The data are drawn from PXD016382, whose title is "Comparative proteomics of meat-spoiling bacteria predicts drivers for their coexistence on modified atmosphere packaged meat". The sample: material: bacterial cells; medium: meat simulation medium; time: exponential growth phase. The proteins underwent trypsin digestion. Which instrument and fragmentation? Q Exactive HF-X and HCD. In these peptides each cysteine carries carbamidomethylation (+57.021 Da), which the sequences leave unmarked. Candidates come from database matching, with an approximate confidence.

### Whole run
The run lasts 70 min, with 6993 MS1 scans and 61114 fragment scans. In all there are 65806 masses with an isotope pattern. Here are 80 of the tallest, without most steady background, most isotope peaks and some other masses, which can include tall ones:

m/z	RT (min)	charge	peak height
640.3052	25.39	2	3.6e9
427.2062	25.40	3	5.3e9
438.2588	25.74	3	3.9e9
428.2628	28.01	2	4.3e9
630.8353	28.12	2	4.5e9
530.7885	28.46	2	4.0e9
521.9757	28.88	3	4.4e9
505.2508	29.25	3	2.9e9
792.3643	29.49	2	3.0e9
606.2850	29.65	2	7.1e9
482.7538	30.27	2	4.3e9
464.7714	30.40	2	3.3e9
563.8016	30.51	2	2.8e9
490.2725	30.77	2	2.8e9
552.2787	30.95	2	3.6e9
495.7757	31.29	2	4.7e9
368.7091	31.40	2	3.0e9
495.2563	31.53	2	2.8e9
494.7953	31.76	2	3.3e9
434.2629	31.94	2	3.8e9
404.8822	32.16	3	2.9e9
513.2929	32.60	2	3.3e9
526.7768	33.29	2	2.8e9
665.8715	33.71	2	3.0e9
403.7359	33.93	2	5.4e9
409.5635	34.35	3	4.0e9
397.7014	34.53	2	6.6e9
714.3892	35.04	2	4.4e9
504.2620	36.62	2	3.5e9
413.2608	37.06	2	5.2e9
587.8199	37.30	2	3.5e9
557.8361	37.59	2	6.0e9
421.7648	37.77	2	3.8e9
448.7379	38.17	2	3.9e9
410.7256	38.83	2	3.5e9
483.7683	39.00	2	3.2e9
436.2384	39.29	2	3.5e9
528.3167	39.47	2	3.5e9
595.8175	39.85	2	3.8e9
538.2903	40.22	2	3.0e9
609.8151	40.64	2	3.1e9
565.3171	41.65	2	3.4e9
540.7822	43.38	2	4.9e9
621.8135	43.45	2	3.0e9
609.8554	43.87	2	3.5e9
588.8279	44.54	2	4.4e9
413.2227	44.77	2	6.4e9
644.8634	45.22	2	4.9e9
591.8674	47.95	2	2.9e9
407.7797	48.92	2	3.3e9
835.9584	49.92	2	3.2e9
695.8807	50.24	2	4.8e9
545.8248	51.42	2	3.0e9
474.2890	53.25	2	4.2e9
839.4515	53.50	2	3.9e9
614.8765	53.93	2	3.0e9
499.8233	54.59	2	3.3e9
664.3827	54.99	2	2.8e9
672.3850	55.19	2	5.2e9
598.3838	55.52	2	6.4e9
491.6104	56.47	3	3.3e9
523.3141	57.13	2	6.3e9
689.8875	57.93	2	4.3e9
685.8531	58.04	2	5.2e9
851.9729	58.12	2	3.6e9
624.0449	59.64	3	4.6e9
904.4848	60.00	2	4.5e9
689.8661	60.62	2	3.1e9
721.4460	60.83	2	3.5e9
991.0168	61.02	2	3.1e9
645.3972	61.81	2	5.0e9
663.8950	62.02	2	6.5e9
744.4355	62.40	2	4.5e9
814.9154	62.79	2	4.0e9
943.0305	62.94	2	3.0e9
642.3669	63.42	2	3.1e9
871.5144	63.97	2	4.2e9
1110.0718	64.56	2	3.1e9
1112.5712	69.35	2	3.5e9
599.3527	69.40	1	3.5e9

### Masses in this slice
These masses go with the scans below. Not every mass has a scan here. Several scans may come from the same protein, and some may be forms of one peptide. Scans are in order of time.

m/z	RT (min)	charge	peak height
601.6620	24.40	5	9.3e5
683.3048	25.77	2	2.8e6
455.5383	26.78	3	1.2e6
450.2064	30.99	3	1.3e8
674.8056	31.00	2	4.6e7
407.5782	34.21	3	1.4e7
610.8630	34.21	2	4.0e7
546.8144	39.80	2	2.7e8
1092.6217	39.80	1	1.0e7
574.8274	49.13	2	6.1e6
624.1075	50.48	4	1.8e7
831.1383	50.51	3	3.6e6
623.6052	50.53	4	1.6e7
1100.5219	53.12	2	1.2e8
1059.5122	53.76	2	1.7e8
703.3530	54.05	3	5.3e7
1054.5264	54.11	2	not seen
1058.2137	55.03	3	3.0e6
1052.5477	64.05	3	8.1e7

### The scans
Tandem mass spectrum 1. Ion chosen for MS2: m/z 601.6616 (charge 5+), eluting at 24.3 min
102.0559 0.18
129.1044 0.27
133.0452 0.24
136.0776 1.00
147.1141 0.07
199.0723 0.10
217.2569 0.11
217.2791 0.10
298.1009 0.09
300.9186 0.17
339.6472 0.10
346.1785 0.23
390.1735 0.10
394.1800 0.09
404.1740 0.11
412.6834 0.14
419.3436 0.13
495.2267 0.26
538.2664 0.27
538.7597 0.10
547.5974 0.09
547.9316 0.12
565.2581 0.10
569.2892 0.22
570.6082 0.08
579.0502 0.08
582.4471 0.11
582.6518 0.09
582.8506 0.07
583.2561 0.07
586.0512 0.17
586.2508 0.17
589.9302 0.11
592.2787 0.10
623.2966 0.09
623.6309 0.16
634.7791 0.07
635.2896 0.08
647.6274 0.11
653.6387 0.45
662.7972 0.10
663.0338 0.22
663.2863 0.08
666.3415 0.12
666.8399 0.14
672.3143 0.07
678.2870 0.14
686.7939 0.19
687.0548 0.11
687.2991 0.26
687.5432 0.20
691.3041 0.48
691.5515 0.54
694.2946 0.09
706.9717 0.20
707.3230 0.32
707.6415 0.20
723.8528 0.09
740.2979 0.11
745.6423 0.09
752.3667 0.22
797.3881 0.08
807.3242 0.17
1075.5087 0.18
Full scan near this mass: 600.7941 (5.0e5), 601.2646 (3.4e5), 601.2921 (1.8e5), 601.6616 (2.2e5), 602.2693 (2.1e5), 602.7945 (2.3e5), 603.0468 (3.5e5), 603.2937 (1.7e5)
Likeliest peptide: unidentified

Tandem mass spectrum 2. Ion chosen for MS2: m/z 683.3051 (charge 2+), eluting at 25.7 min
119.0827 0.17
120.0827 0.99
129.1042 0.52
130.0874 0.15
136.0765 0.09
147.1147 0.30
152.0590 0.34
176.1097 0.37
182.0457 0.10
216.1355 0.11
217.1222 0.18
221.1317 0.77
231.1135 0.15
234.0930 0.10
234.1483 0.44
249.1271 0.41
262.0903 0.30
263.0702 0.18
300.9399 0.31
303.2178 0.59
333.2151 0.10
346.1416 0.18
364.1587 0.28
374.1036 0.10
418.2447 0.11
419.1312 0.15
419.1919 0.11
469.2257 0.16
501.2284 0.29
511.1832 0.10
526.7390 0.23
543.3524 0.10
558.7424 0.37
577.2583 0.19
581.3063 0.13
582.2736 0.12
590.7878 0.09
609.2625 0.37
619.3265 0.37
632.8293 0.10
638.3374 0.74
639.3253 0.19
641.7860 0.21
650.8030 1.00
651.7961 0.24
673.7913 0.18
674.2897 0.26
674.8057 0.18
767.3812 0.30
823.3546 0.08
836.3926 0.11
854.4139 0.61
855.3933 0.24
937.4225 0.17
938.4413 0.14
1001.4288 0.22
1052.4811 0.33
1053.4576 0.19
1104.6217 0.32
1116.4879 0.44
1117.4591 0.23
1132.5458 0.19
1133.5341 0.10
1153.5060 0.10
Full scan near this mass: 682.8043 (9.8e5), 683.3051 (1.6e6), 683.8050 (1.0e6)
Likeliest peptide: FTDM[+15.9949]SEGYDRK at M+1 (0.99)
Assigned peaks:
120.0827 imm(F)
129.1042 y1-H2O
130.0874 y1-NH3
136.0765 imm(Y)
147.1147 y1
221.1317 a2
231.1135 b2-H2O
249.1271 b2
303.2178 y2
346.1416 b3-H2O
364.1587 b3
418.2447 y3
419.1919 y7-NH3²⁺
469.2257 y8-CH4SO²⁺
501.2284 y8²⁺
511.1832 b4
526.7390 y9-CH4SO²⁺
558.7424 y9²⁺
581.3063 y4
609.2625 y10²⁺
638.3374 y5
650.8030 precursor-CH4SO²⁺
673.7913 precursor-H2O²⁺
674.2897 precursor-NH3²⁺
767.3812 y6
836.3926 y7-H2O
854.4139 y7
1001.4288 y8
1052.4811 y9-CH4SO
1116.4879 y9

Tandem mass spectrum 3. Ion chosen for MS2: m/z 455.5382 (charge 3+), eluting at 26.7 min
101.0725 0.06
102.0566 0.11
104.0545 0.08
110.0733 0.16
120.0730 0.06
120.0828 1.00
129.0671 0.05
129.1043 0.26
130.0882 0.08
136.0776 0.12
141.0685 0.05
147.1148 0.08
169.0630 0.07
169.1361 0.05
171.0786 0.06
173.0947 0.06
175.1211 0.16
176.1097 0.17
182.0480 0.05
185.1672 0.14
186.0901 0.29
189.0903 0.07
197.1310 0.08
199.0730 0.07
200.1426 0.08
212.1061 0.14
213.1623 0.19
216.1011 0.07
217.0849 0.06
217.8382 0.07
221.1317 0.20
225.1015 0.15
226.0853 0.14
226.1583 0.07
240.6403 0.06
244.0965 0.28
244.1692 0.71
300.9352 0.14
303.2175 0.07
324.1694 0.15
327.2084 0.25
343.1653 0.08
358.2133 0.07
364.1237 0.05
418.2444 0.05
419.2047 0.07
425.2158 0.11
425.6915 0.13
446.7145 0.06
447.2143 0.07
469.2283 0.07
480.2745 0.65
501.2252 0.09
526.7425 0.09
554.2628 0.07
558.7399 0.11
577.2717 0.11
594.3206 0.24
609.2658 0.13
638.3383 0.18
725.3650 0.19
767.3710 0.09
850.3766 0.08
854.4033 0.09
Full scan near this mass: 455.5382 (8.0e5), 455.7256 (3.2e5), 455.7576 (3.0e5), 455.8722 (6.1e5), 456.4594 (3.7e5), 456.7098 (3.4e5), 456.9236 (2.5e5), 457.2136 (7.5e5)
Likeliest peptide: FTDM[+15.9949]SEGYDRK (0.99)
Assigned peaks:
102.0566 imm(E)
104.0545 imm(M)
120.0828 imm(F)
129.1043 y1-H2O
130.0882 y1-NH3
136.0776 imm(Y)
147.1148 y1
221.1317 a2
303.2175 y2
364.1237 internal TDM[+15.9949]
418.2444 y3
469.2283 y8-CH4SO²⁺
501.2252 y8²⁺
526.7425 y9-CH4SO²⁺
558.7399 y9²⁺
609.2658 y10²⁺
638.3383 y5
767.3710 y6
854.4033 y7

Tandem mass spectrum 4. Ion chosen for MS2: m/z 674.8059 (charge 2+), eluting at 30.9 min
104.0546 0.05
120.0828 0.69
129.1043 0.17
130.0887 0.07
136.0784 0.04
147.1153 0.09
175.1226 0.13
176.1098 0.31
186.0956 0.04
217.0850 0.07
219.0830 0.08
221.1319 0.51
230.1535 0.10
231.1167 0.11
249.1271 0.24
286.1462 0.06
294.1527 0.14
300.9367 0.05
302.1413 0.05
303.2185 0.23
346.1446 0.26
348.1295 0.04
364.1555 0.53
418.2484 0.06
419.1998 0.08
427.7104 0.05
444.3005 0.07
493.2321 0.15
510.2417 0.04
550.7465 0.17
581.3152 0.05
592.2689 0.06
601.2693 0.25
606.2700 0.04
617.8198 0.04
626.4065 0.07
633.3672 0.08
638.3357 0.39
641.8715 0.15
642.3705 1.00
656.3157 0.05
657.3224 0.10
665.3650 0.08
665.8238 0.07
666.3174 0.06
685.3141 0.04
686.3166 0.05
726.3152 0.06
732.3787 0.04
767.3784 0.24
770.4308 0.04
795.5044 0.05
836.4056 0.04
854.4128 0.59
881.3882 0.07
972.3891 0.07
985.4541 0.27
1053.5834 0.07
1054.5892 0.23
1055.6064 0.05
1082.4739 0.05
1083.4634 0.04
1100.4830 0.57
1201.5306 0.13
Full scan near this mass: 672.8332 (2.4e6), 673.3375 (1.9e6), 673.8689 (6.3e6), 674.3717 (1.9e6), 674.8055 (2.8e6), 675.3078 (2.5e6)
Compared with scan 3, this peptide measures about 16.00 Da lighter. The peaks in common include that scan's y1, y2, y3, y5, y6 and y7. Shifted by that mass, divided by the ion's charge: that scan's y8²⁺ to 493.2321, y9²⁺ to 550.7465, y10²⁺ to 601.2693.
Likeliest peptide: FTDMSEGYDRK (0.99)
Assigned peaks:
104.0546 imm(M)
120.0828 imm(F)
129.1043 y1-H2O
130.0887 y1-NH3
136.0784 imm(Y)
147.1153 y1
217.0850 internal TD
219.0830 internal MS
221.1319 a2
231.1167 b2-H2O
249.1271 b2
303.2185 y2
346.1446 b3-H2O
348.1295 internal TDM
364.1555 b3
418.2484 y3
419.1998 y7-NH3²⁺
427.7104 y7²⁺
493.2321 y8²⁺
550.7465 y9²⁺
581.3152 y4
592.2689 y10-H2O²⁺
601.2693 y10²⁺
638.3357 y5
767.3784 y6
836.4056 y7-H2O
854.4128 y7
985.4541 y8
1082.4739 y9-H2O
1083.4634 y9-NH3
1100.4830 y9
1201.5306 y10

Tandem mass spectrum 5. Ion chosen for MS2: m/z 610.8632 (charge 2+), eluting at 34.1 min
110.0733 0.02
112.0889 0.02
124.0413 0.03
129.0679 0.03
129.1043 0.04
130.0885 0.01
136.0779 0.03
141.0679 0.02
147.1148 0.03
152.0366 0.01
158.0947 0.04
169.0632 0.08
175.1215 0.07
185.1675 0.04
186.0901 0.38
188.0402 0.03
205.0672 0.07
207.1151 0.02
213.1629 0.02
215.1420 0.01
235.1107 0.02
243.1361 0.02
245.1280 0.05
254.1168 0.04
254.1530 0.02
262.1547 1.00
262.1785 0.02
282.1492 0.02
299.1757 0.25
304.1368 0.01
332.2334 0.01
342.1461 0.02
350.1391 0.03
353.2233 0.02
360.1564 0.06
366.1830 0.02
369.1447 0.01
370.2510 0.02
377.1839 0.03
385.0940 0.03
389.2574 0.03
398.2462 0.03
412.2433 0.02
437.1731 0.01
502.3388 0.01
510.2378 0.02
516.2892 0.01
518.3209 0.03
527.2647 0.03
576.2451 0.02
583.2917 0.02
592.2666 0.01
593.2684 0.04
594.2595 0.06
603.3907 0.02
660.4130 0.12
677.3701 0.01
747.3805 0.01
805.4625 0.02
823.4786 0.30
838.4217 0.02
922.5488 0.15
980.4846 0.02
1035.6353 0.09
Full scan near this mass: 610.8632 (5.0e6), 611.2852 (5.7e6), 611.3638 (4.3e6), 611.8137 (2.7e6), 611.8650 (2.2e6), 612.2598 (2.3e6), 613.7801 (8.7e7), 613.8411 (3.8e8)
Likeliest peptide: GQLVYGTLGGKK (0.99)
Assigned peaks:
129.1043 y1-H2O
130.0885 y1-NH3
136.0779 imm(Y)
147.1148 y1
158.0947 a2
169.0632 b2-NH3
185.1675 internal LV-CO
186.0901 b2
213.1629 internal LV
215.1420 internal TL
282.1492 b3-NH3
299.1757 b3
332.2334 y3
370.2510 a4
389.2574 y4
398.2462 b4
412.2433 y8²⁺
502.3388 y5
518.3209 y10²⁺
603.3907 y6
660.4130 y7
805.4625 y8-H2O
823.4786 y8
922.5488 y9
1035.6353 y10

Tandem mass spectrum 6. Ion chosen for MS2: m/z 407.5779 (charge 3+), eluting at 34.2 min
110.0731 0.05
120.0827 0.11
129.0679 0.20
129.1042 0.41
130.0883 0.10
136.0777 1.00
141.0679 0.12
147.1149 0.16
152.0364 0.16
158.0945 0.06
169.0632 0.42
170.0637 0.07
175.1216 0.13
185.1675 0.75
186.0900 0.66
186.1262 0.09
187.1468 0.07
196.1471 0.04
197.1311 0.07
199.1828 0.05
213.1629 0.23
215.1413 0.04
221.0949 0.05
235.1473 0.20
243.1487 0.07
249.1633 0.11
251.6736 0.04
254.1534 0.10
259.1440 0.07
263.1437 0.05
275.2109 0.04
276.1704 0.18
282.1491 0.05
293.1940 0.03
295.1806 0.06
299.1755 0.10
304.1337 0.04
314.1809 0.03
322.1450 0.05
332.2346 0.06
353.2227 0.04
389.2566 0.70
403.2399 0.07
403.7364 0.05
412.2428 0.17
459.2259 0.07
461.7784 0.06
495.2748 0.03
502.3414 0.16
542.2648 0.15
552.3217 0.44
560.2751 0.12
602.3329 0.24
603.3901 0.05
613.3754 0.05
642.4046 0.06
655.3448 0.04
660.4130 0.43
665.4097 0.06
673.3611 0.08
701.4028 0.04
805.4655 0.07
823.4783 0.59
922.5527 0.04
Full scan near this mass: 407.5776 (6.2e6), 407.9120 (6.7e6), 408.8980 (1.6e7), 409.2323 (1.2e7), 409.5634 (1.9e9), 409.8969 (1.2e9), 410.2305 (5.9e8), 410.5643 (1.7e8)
Same neutral mass as scan 5, in a different charge state and at about the same time. Shared peaks include that scan's y3, y4, y5, y6, y7, y8, y8²⁺ and y9.
Likeliest peptide: GQLVYGTLGGKK (0.99)
Assigned peaks:
129.1042 y1-H2O
130.0883 y1-NH3
136.0777 imm(Y)
147.1149 y1
158.0945 a2
169.0632 b2-NH3
185.1675 internal LV-CO
186.0900 b2
186.1262 internal GK
187.1468 internal TL-CO
197.1311 internal TL-H2O
213.1629 internal LV
215.1413 internal TL
221.0949 internal YG
235.1473 internal VY-CO
243.1487 internal GGK
251.6736 y5²⁺
263.1437 internal VY
275.2109 y2
282.1491 b3-NH3
293.1940 y6-H2O²⁺
299.1755 b3
304.1337 internal YGT-H2O
322.1450 internal YGT
332.2346 y3
389.2566 y4
403.2399 y8-H2O²⁺
412.2428 y8²⁺
461.7784 y9²⁺
502.3414 y5
603.3901 y6
642.4046 y7-H2O
660.4130 y7
805.4655 y8-H2O
823.4783 y8
922.5527 y9

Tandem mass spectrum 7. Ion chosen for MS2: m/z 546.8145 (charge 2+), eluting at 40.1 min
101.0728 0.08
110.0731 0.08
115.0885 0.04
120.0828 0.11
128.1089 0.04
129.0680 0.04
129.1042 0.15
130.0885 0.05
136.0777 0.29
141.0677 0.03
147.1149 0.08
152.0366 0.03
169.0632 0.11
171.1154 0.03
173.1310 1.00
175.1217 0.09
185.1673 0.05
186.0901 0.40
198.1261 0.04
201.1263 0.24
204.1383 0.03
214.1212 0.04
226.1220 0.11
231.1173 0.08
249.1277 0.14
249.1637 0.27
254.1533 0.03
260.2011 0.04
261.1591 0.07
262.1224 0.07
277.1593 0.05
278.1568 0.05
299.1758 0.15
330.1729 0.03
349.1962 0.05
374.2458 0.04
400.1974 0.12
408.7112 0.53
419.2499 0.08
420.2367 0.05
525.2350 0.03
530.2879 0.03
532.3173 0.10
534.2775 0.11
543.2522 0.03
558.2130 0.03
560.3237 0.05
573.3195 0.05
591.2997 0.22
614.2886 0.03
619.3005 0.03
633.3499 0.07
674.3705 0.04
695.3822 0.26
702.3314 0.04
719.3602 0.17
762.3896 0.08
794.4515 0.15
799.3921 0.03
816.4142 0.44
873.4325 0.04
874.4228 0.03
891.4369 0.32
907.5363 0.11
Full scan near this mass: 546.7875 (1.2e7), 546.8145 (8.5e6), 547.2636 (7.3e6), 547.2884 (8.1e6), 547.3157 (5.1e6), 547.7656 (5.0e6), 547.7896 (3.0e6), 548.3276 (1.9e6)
Against scan 5, this peptide measures about 128.10 Da lighter. Recurring here: that scan's b2, b3 and y1. Shifted by that mass: that scan's y3 to 204.1383 (y2 here), y4 to 261.1591 (y3 here), y5 to 374.2458 (y4 here), y7 to 532.3173 (y6 here), y8 to 695.3822 (y7 here).
Likeliest peptide: GQLVYGTLGGK (0.99)
Assigned peaks:
101.0728 imm(Q)
129.1042 y1-H2O
130.0885 y1-NH3
136.0777 imm(Y)
147.1149 y1
169.0632 b2-NH3
186.0901 b2
204.1383 y2
261.1591 y3
299.1758 b3
374.2458 y4
532.3173 y6
695.3822 y7
794.4515 y8
907.5363 y9

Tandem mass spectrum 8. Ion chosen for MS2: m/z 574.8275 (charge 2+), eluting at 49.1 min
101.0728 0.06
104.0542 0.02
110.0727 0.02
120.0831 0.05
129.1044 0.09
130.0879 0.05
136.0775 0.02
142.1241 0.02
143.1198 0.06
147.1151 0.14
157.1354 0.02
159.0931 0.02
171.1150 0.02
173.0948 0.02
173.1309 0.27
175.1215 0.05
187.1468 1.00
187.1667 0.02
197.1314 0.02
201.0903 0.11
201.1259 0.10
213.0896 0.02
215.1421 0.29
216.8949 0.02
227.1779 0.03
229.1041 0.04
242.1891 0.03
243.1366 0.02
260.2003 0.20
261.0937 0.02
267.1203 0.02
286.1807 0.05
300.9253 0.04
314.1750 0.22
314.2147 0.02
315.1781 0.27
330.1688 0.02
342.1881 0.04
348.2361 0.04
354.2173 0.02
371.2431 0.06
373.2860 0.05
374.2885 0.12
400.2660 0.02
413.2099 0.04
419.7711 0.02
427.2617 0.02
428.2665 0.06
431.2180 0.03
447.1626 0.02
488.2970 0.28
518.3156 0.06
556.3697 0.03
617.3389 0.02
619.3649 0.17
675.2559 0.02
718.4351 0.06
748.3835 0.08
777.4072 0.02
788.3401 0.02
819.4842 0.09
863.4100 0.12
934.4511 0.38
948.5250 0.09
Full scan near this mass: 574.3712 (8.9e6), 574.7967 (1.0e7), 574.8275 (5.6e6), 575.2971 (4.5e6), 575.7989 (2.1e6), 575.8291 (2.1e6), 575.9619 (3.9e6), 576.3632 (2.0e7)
Likeliest peptide: SLETVTFPVR (0.99)
Assigned peaks:
120.0831 imm(F)
173.1309 a2
175.1215 y1
201.1259 b2
330.1688 b3
354.2173 y3-NH3
371.2431 y3
413.2099 b4-H2O
431.2180 b4
518.3156 y4
619.3649 y5
718.4351 y6
819.4842 y7
948.5250 y8

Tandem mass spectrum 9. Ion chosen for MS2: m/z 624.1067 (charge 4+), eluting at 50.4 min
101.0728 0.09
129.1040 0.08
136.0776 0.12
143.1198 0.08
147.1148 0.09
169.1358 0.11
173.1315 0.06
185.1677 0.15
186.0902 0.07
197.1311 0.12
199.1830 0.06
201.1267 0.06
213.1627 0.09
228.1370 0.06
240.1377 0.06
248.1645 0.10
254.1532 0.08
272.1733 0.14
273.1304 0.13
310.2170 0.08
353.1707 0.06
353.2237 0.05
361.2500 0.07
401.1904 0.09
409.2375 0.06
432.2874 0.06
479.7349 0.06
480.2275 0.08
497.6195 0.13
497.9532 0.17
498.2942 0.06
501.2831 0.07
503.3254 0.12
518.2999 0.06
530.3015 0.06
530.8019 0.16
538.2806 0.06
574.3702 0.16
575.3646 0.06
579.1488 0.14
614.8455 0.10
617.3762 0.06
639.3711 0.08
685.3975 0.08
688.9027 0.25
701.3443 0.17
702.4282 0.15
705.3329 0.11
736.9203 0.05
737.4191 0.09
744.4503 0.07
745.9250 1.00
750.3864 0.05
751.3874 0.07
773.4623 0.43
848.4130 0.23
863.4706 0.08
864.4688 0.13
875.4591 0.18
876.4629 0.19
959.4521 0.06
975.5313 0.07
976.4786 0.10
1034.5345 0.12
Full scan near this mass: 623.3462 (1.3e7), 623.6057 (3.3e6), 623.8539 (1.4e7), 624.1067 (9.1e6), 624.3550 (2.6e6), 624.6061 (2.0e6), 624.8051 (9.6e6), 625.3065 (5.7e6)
Likeliest peptide: VQGHTQFIRPIVNPMAQAAALTK at M+2 (0.99)
Assigned peaks:
101.0728 imm(Q)
129.1040 y1-H2O
147.1148 y1
228.1370 b2
248.1645 y2
310.2170 internal PIV
361.2500 y3
432.2874 y4
497.6195 b13³⁺
497.9532 b13³⁺ 13C
501.2831 y10²⁺
503.3254 y5
639.3711 b11²⁺
685.3975 y7-NH3
688.9027 b12²⁺
702.4282 y7
736.9203 b13-H2O²⁺
737.4191 b13-NH3²⁺
745.9250 b13²⁺
773.4623 y8

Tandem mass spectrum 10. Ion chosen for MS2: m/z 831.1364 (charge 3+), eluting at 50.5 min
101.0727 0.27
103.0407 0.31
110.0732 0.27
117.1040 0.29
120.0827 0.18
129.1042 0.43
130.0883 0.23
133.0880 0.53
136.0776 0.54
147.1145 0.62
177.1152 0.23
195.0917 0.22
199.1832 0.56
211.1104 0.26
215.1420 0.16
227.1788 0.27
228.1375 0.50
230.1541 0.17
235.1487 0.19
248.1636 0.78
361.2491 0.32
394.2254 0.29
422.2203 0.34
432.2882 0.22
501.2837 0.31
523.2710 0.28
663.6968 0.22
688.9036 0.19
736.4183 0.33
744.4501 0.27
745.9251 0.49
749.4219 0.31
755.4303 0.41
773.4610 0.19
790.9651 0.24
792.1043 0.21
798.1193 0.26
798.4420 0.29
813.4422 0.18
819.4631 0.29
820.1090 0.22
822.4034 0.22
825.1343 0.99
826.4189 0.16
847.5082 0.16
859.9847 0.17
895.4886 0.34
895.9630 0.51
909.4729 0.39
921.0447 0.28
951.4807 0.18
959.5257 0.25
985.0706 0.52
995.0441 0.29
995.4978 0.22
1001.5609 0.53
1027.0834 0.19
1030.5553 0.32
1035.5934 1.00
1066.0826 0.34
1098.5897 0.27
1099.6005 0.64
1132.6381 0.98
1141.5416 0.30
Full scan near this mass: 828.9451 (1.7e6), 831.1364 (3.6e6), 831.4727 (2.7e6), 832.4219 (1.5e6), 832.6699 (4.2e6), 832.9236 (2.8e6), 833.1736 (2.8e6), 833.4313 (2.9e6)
Likeliest peptide: VQGHTQFIRPIVNPMAQAAALTK (0.99)
Assigned peaks:
101.0727 imm(Q)
110.0732 imm(H)
120.0827 imm(F)
129.1042 y1-H2O
130.0883 y1-NH3
147.1145 y1
195.0917 internal GH
211.1104 b2-NH3
215.1420 internal LT
228.1375 b2
230.1541 y2-H2O
248.1636 y2
361.2491 y3
394.2254 a4
422.2203 b4
432.2882 y4
501.2837 y10²⁺
523.2710 b5
688.9036 b12²⁺
736.4183 y20³⁺
745.9251 b13²⁺
755.4303 y21³⁺
773.4610 y8
790.9651 y15²⁺
798.1193 y22³⁺
825.1343 precursor-H2O³⁺
847.5082 y16²⁺
859.9847 b15²⁺
895.4886 b16²⁺
921.0447 y17²⁺
959.5257 b17²⁺
985.0706 y18²⁺
995.0441 b18²⁺
1001.5609 y10
1027.0834 y19-NH3²⁺
1030.5553 b19²⁺
1035.5934 y19²⁺
1066.0826 b20²⁺
1098.5897 y11-NH3
1132.6381 y21²⁺

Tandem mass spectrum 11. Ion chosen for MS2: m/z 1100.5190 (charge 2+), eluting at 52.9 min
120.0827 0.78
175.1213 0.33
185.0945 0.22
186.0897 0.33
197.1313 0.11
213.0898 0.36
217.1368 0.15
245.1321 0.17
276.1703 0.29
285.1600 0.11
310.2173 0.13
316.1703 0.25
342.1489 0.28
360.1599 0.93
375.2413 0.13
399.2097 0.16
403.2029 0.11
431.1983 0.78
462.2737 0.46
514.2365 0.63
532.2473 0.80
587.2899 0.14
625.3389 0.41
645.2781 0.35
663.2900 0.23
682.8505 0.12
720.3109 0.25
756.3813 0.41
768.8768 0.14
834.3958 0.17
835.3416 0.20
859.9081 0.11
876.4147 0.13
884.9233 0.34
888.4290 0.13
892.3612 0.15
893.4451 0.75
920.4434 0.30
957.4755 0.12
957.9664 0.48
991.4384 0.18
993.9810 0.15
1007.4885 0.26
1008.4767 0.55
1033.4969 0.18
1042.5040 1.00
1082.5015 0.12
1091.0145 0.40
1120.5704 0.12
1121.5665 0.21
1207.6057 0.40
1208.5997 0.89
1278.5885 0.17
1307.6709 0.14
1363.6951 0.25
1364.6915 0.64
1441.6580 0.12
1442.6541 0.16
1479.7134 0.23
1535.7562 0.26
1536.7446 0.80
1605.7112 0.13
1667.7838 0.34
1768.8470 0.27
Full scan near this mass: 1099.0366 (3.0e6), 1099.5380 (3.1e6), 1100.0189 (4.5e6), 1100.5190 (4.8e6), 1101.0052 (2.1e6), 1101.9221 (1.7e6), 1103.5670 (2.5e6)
Likeliest peptide: unassigned

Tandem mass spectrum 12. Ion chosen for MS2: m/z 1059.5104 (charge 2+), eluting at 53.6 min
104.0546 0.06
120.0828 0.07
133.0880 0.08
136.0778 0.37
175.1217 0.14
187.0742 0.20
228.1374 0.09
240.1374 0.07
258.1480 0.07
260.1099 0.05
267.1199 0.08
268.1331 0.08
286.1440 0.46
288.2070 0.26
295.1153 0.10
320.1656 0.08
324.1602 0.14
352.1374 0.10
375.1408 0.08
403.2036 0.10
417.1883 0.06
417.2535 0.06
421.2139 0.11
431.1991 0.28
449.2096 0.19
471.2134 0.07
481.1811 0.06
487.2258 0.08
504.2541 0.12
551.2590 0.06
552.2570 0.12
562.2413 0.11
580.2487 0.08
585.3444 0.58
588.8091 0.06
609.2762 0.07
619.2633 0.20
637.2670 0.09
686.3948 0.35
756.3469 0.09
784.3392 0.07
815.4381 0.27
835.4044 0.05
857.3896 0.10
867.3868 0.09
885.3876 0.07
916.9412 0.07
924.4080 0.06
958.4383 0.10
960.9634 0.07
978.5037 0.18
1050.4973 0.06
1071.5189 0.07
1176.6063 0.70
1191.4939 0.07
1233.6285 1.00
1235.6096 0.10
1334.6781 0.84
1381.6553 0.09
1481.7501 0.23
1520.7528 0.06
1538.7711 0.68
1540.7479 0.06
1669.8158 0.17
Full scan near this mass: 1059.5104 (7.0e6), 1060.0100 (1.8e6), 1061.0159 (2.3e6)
Likeliest peptide: EGVYMGFTGPTYETPAEIR (0.99)
Assigned peaks:
104.0546 imm(M)
120.0828 imm(F)
136.0778 imm(Y)
175.1217 y1
187.0742 b2
258.1480 a3
267.1199 internal YM-CO
268.1331 b3-H2O
286.1440 b3
288.2070 y2
295.1153 internal YM
320.1656 internal GVY
352.1374 internal YMG
403.2036 internal FTGP
417.2535 y3
421.2139 a4
431.1991 b4-H2O
449.2096 b4
552.2570 a5
562.2413 b5-H2O
580.2487 b5
585.3444 y5
588.8091 y10²⁺
619.2633 b6-H2O
686.3948 y6
756.3469 a7
784.3392 b7
815.4381 y7
835.4044 y15²⁺
867.3868 b8-H2O
885.3876 b8
916.9412 y16²⁺
924.4080 b9-H2O
978.5037 y8
1050.4973 precursor-H2O²⁺
1176.6063 y10
1233.6285 y11
1334.6781 y12
1481.7501 y13
1520.7528 y14-H2O
1538.7711 y14
1669.8158 y15

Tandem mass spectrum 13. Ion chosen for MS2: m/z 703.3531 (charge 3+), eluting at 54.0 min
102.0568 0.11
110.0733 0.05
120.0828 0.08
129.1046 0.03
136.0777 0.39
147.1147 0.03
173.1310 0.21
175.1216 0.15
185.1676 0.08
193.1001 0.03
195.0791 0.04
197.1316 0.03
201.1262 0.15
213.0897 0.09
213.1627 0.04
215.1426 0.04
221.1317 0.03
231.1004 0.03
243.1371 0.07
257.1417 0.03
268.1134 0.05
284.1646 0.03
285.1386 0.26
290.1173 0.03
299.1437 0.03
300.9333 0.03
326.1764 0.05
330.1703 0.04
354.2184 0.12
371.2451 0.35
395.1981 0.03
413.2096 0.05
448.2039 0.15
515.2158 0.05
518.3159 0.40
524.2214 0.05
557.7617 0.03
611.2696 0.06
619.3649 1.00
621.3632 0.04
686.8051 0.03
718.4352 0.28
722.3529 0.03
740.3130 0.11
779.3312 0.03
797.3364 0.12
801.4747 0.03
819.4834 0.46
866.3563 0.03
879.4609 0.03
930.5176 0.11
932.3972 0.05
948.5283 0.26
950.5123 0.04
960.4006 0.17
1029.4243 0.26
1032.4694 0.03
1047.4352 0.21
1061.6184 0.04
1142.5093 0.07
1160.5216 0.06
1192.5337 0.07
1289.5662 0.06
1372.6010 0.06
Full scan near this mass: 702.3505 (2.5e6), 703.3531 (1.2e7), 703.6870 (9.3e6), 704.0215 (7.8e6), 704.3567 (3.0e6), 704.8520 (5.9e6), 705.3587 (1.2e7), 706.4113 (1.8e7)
Against scan 8, this peptide measures about 959.40 Da heavier. Shared peaks include scan 8's y1, y3, y4, y5, y6, y7 and y8. Shifted by that mass: scan 8's b2 to 1160.5216 (b9 here), b3 to 1289.5662 (b10 here).
Likeliest peptide: FHYYEGYSLETVTFPVR (0.99)
Assigned peaks:
102.0568 imm(E)
110.0733 imm(H)
120.0828 imm(F)
136.0777 imm(Y)
173.1310 internal SL-CO
175.1216 y1
197.1316 internal PV
201.1262 internal SL
213.0897 internal ET-H2O
215.1426 internal LE-CO
231.1004 internal ET
243.1371 internal LE
257.1417 a2
285.1386 b2
330.1703 internal SLE
354.2184 y3-NH3
371.2451 y3
448.2039 b3
515.2158 b8-H2O²⁺
518.3159 y4
524.2214 b8²⁺
611.2696 b4
619.3649 y5
686.8051 b11-H2O²⁺
718.4352 y6
740.3130 b5
779.3312 b6-H2O
797.3364 b6
801.4747 y7-H2O
819.4834 y7
930.5176 y8-H2O
948.5283 y8
960.4006 b7
1029.4243 b8-H2O
1047.4352 b8
1061.6184 y9
1142.5093 b9-H2O
1160.5216 b9
1289.5662 b10
1372.6010 b11-H2O

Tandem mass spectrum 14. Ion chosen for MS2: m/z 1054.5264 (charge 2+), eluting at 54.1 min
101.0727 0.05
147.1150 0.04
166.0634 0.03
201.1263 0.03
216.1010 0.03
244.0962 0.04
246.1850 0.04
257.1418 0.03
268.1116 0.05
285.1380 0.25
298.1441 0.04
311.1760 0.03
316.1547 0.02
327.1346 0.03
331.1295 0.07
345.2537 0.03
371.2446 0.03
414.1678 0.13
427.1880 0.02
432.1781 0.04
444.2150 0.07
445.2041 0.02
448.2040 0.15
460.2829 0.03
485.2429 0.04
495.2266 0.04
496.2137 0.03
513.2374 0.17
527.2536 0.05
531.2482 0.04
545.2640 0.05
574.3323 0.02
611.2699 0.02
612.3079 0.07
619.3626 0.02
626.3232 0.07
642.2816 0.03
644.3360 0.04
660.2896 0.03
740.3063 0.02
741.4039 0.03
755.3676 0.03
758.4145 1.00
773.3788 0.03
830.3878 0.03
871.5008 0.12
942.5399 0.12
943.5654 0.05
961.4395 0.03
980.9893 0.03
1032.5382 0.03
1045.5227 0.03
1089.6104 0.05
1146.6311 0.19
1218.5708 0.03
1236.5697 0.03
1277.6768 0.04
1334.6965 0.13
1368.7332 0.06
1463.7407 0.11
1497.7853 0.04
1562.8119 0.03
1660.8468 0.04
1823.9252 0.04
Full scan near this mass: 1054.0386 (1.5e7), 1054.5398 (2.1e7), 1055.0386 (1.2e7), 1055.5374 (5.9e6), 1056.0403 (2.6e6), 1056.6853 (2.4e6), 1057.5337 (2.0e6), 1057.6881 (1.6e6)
The same neutral mass as scan 13, in a different charge state and at about the same time. Shared peaks include scan 13's b2, b3, b4, b5, y3 and y5.
Likeliest peptide: FHYYEGYSLETVTFPVR (0.90)
Assigned peaks:
257.1418 a2
285.1380 b2
371.2446 y3
448.2040 b3
611.2699 b4
619.3626 y5
740.3063 b5
980.9893 y16²⁺
1045.5227 precursor-H2O²⁺
1368.7332 y12
1497.7853 y13
1660.8468 y14

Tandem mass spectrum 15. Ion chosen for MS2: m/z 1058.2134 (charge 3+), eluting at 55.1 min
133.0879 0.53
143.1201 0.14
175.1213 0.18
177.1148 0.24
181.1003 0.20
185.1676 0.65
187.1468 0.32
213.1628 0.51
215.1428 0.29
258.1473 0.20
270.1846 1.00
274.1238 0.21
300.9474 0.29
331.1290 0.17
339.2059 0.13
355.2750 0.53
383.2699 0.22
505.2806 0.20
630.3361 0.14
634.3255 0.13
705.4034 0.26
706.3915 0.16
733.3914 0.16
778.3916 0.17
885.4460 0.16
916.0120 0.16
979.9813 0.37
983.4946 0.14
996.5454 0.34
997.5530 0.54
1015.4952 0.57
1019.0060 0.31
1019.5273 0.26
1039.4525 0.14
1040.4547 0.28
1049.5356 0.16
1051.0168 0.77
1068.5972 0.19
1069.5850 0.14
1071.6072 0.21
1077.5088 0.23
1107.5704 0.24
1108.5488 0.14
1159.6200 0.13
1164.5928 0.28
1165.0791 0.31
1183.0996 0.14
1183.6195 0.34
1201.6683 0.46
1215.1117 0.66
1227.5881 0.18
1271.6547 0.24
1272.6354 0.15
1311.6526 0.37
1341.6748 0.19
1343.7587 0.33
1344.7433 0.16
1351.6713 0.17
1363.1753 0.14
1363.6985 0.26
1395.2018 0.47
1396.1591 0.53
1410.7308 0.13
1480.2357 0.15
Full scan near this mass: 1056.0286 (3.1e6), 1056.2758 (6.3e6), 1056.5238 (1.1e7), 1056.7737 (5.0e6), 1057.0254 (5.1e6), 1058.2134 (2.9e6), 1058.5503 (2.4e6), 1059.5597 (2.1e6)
Likeliest peptide: VIGISCITNLAAGM[+15.9949]QATLNHEEVVETTQR at M+1 (0.99)
Assigned peaks:
175.1213 y1
185.1676 a2
213.1628 b2
258.1473 internal GIS
270.1846 b3
355.2750 a4
383.2699 b4
505.2806 y4
630.3361 b6
634.3255 y5
733.3914 y6
778.3916 y13²⁺
979.9813 y17²⁺
983.4946 y18-CH4SO²⁺
1015.4952 y18²⁺
1051.0168 y19²⁺
1071.6072 b10
1107.5704 y20²⁺
1164.5928 y21²⁺
1183.0996 y22-CH4SO²⁺
1215.1117 y22²⁺
1271.6547 y23²⁺
1341.6748 y11
1351.6713 y24²⁺
1363.1753 y25-CH4SO²⁺
1395.2018 y25²⁺
1480.2357 y27²⁺

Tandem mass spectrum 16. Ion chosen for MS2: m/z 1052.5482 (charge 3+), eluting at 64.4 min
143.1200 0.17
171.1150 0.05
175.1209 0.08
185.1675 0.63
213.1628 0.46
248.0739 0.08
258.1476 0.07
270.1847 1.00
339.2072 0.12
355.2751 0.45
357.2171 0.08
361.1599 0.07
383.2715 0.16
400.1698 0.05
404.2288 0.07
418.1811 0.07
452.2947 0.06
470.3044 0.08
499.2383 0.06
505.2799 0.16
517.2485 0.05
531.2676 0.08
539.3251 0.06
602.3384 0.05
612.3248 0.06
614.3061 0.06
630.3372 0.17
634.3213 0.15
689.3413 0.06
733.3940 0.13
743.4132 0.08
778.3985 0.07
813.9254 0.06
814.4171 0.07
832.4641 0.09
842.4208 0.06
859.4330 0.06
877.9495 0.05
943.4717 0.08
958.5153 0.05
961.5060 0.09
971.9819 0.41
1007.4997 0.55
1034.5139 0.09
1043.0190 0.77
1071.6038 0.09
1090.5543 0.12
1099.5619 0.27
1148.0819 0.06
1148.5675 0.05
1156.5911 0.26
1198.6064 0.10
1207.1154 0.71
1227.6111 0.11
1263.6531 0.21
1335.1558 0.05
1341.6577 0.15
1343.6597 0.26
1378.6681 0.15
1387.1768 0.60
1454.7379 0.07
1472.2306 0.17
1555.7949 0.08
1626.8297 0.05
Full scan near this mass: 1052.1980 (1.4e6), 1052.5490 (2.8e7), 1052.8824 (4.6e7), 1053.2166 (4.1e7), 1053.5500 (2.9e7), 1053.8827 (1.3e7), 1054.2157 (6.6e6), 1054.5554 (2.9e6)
Likeliest peptide: VIGISCITNLAAGMQATLNHEEVVETTQR (0.99)
Assigned peaks:
143.1200 internal IG-CO
171.1150 internal IG
175.1209 y1
185.1675 a2
213.1628 b2
248.0739 internal SC
258.1476 internal GIS
270.1847 b3
355.2751 a4
361.1599 internal ISC
383.2715 b4
404.2288 y3
418.1811 internal GISC
452.2947 b5-H2O
470.3044 b5
505.2799 y4
602.3384 a6
612.3248 b6-H2O
614.3061 y10²⁺
630.3372 b6
634.3213 y5
733.3940 y6
743.4132 b7
778.3985 y13²⁺
813.9254 y14²⁺
832.4641 y7
877.9495 y15²⁺
943.4717 y16²⁺
958.5153 b9
961.5060 y8
971.9819 y17²⁺
1007.4997 y18²⁺
1034.5139 y19-NH3²⁺
1043.0190 y19²⁺
1071.6038 b10
1090.5543 y9
1099.5619 y20²⁺
1148.0819 y21-NH3²⁺
1156.5911 y21²⁺
1198.6064 y22-NH3²⁺
1207.1154 y22²⁺
1227.6111 y10
1263.6531 y23²⁺
1335.1558 y24-NH3²⁺
1341.6577 y11
1343.6597 y24²⁺
1378.6681 y25-NH3²⁺
1387.1768 y25²⁺
1454.7379 y12
1472.2306 y27²⁺
1555.7949 y13
1626.8297 y14

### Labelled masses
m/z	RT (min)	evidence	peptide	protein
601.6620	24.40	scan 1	unassigned	-
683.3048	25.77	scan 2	FTDM[+15.9949]SEGYDRK at M+1	Purine nucleoside phosphorylase (A0A7Z8G4G9)
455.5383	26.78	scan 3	FTDM[+15.9949]SEGYDRK	Purine nucleoside phosphorylase (A0A7Z8G4G9)
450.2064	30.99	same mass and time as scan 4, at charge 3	FTDMSEGYDRK	Purine nucleoside phosphorylase (A0A7Z8G4G9)
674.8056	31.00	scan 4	FTDMSEGYDRK	Purine nucleoside phosphorylase (A0A7Z8G4G9)
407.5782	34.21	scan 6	GQLVYGTLGGKK	Purine nucleoside phosphorylase (A0A7Z8G4G9)
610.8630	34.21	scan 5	GQLVYGTLGGKK	Purine nucleoside phosphorylase (A0A7Z8G4G9)
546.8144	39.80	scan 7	GQLVYGTLGGK	Purine nucleoside phosphorylase (A0A7Z8G4G9)
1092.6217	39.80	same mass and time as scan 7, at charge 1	GQLVYGTLGGK	Purine nucleoside phosphorylase (A0A7Z8G4G9)
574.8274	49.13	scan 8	SLETVTFPVR	Purine nucleoside phosphorylase (A0A7Z8G4G9)
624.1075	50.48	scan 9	VQGHTQFIRPIVNPMAQAAALTK at M+2	DUF969 domain-containing protein (A0A7Z8G699)
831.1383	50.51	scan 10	VQGHTQFIRPIVNPMAQAAALTK	DUF969 domain-containing protein (A0A7Z8G699)
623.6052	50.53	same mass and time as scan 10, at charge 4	VQGHTQFIRPIVNPMAQAAALTK	DUF969 domain-containing protein (A0A7Z8G699)
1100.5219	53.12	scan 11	unassigned	-
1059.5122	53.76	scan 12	EGVYMGFTGPTYETPAEIR	Purine nucleoside phosphorylase (A0A7Z8G4G9)
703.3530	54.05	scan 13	FHYYEGYSLETVTFPVR	Purine nucleoside phosphorylase (A0A7Z8G4G9)
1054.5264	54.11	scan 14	FHYYEGYSLETVTFPVR	Purine nucleoside phosphorylase (A0A7Z8G4G9)
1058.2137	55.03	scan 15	VIGISCITNLAAGM[+15.9949]QATLNHEEVVETTQR at M+1	Purine nucleoside phosphorylase (A0A7Z8G4G9)
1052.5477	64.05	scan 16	VIGISCITNLAAGMQATLNHEEVVETTQR	Purine nucleoside phosphorylase (A0A7Z8G4G9)

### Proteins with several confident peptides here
- Scans 2, 3, 4, 5, 6, 7, 8, 12, 13, 14, 15 and 16: 7 peptides of Purine nucleoside phosphorylase (CKN69_05980, A0A7Z8G4G9). These scans cover residues 65-76, 84-100, 155-165, 183-201 and 229-257 of its 273 residues.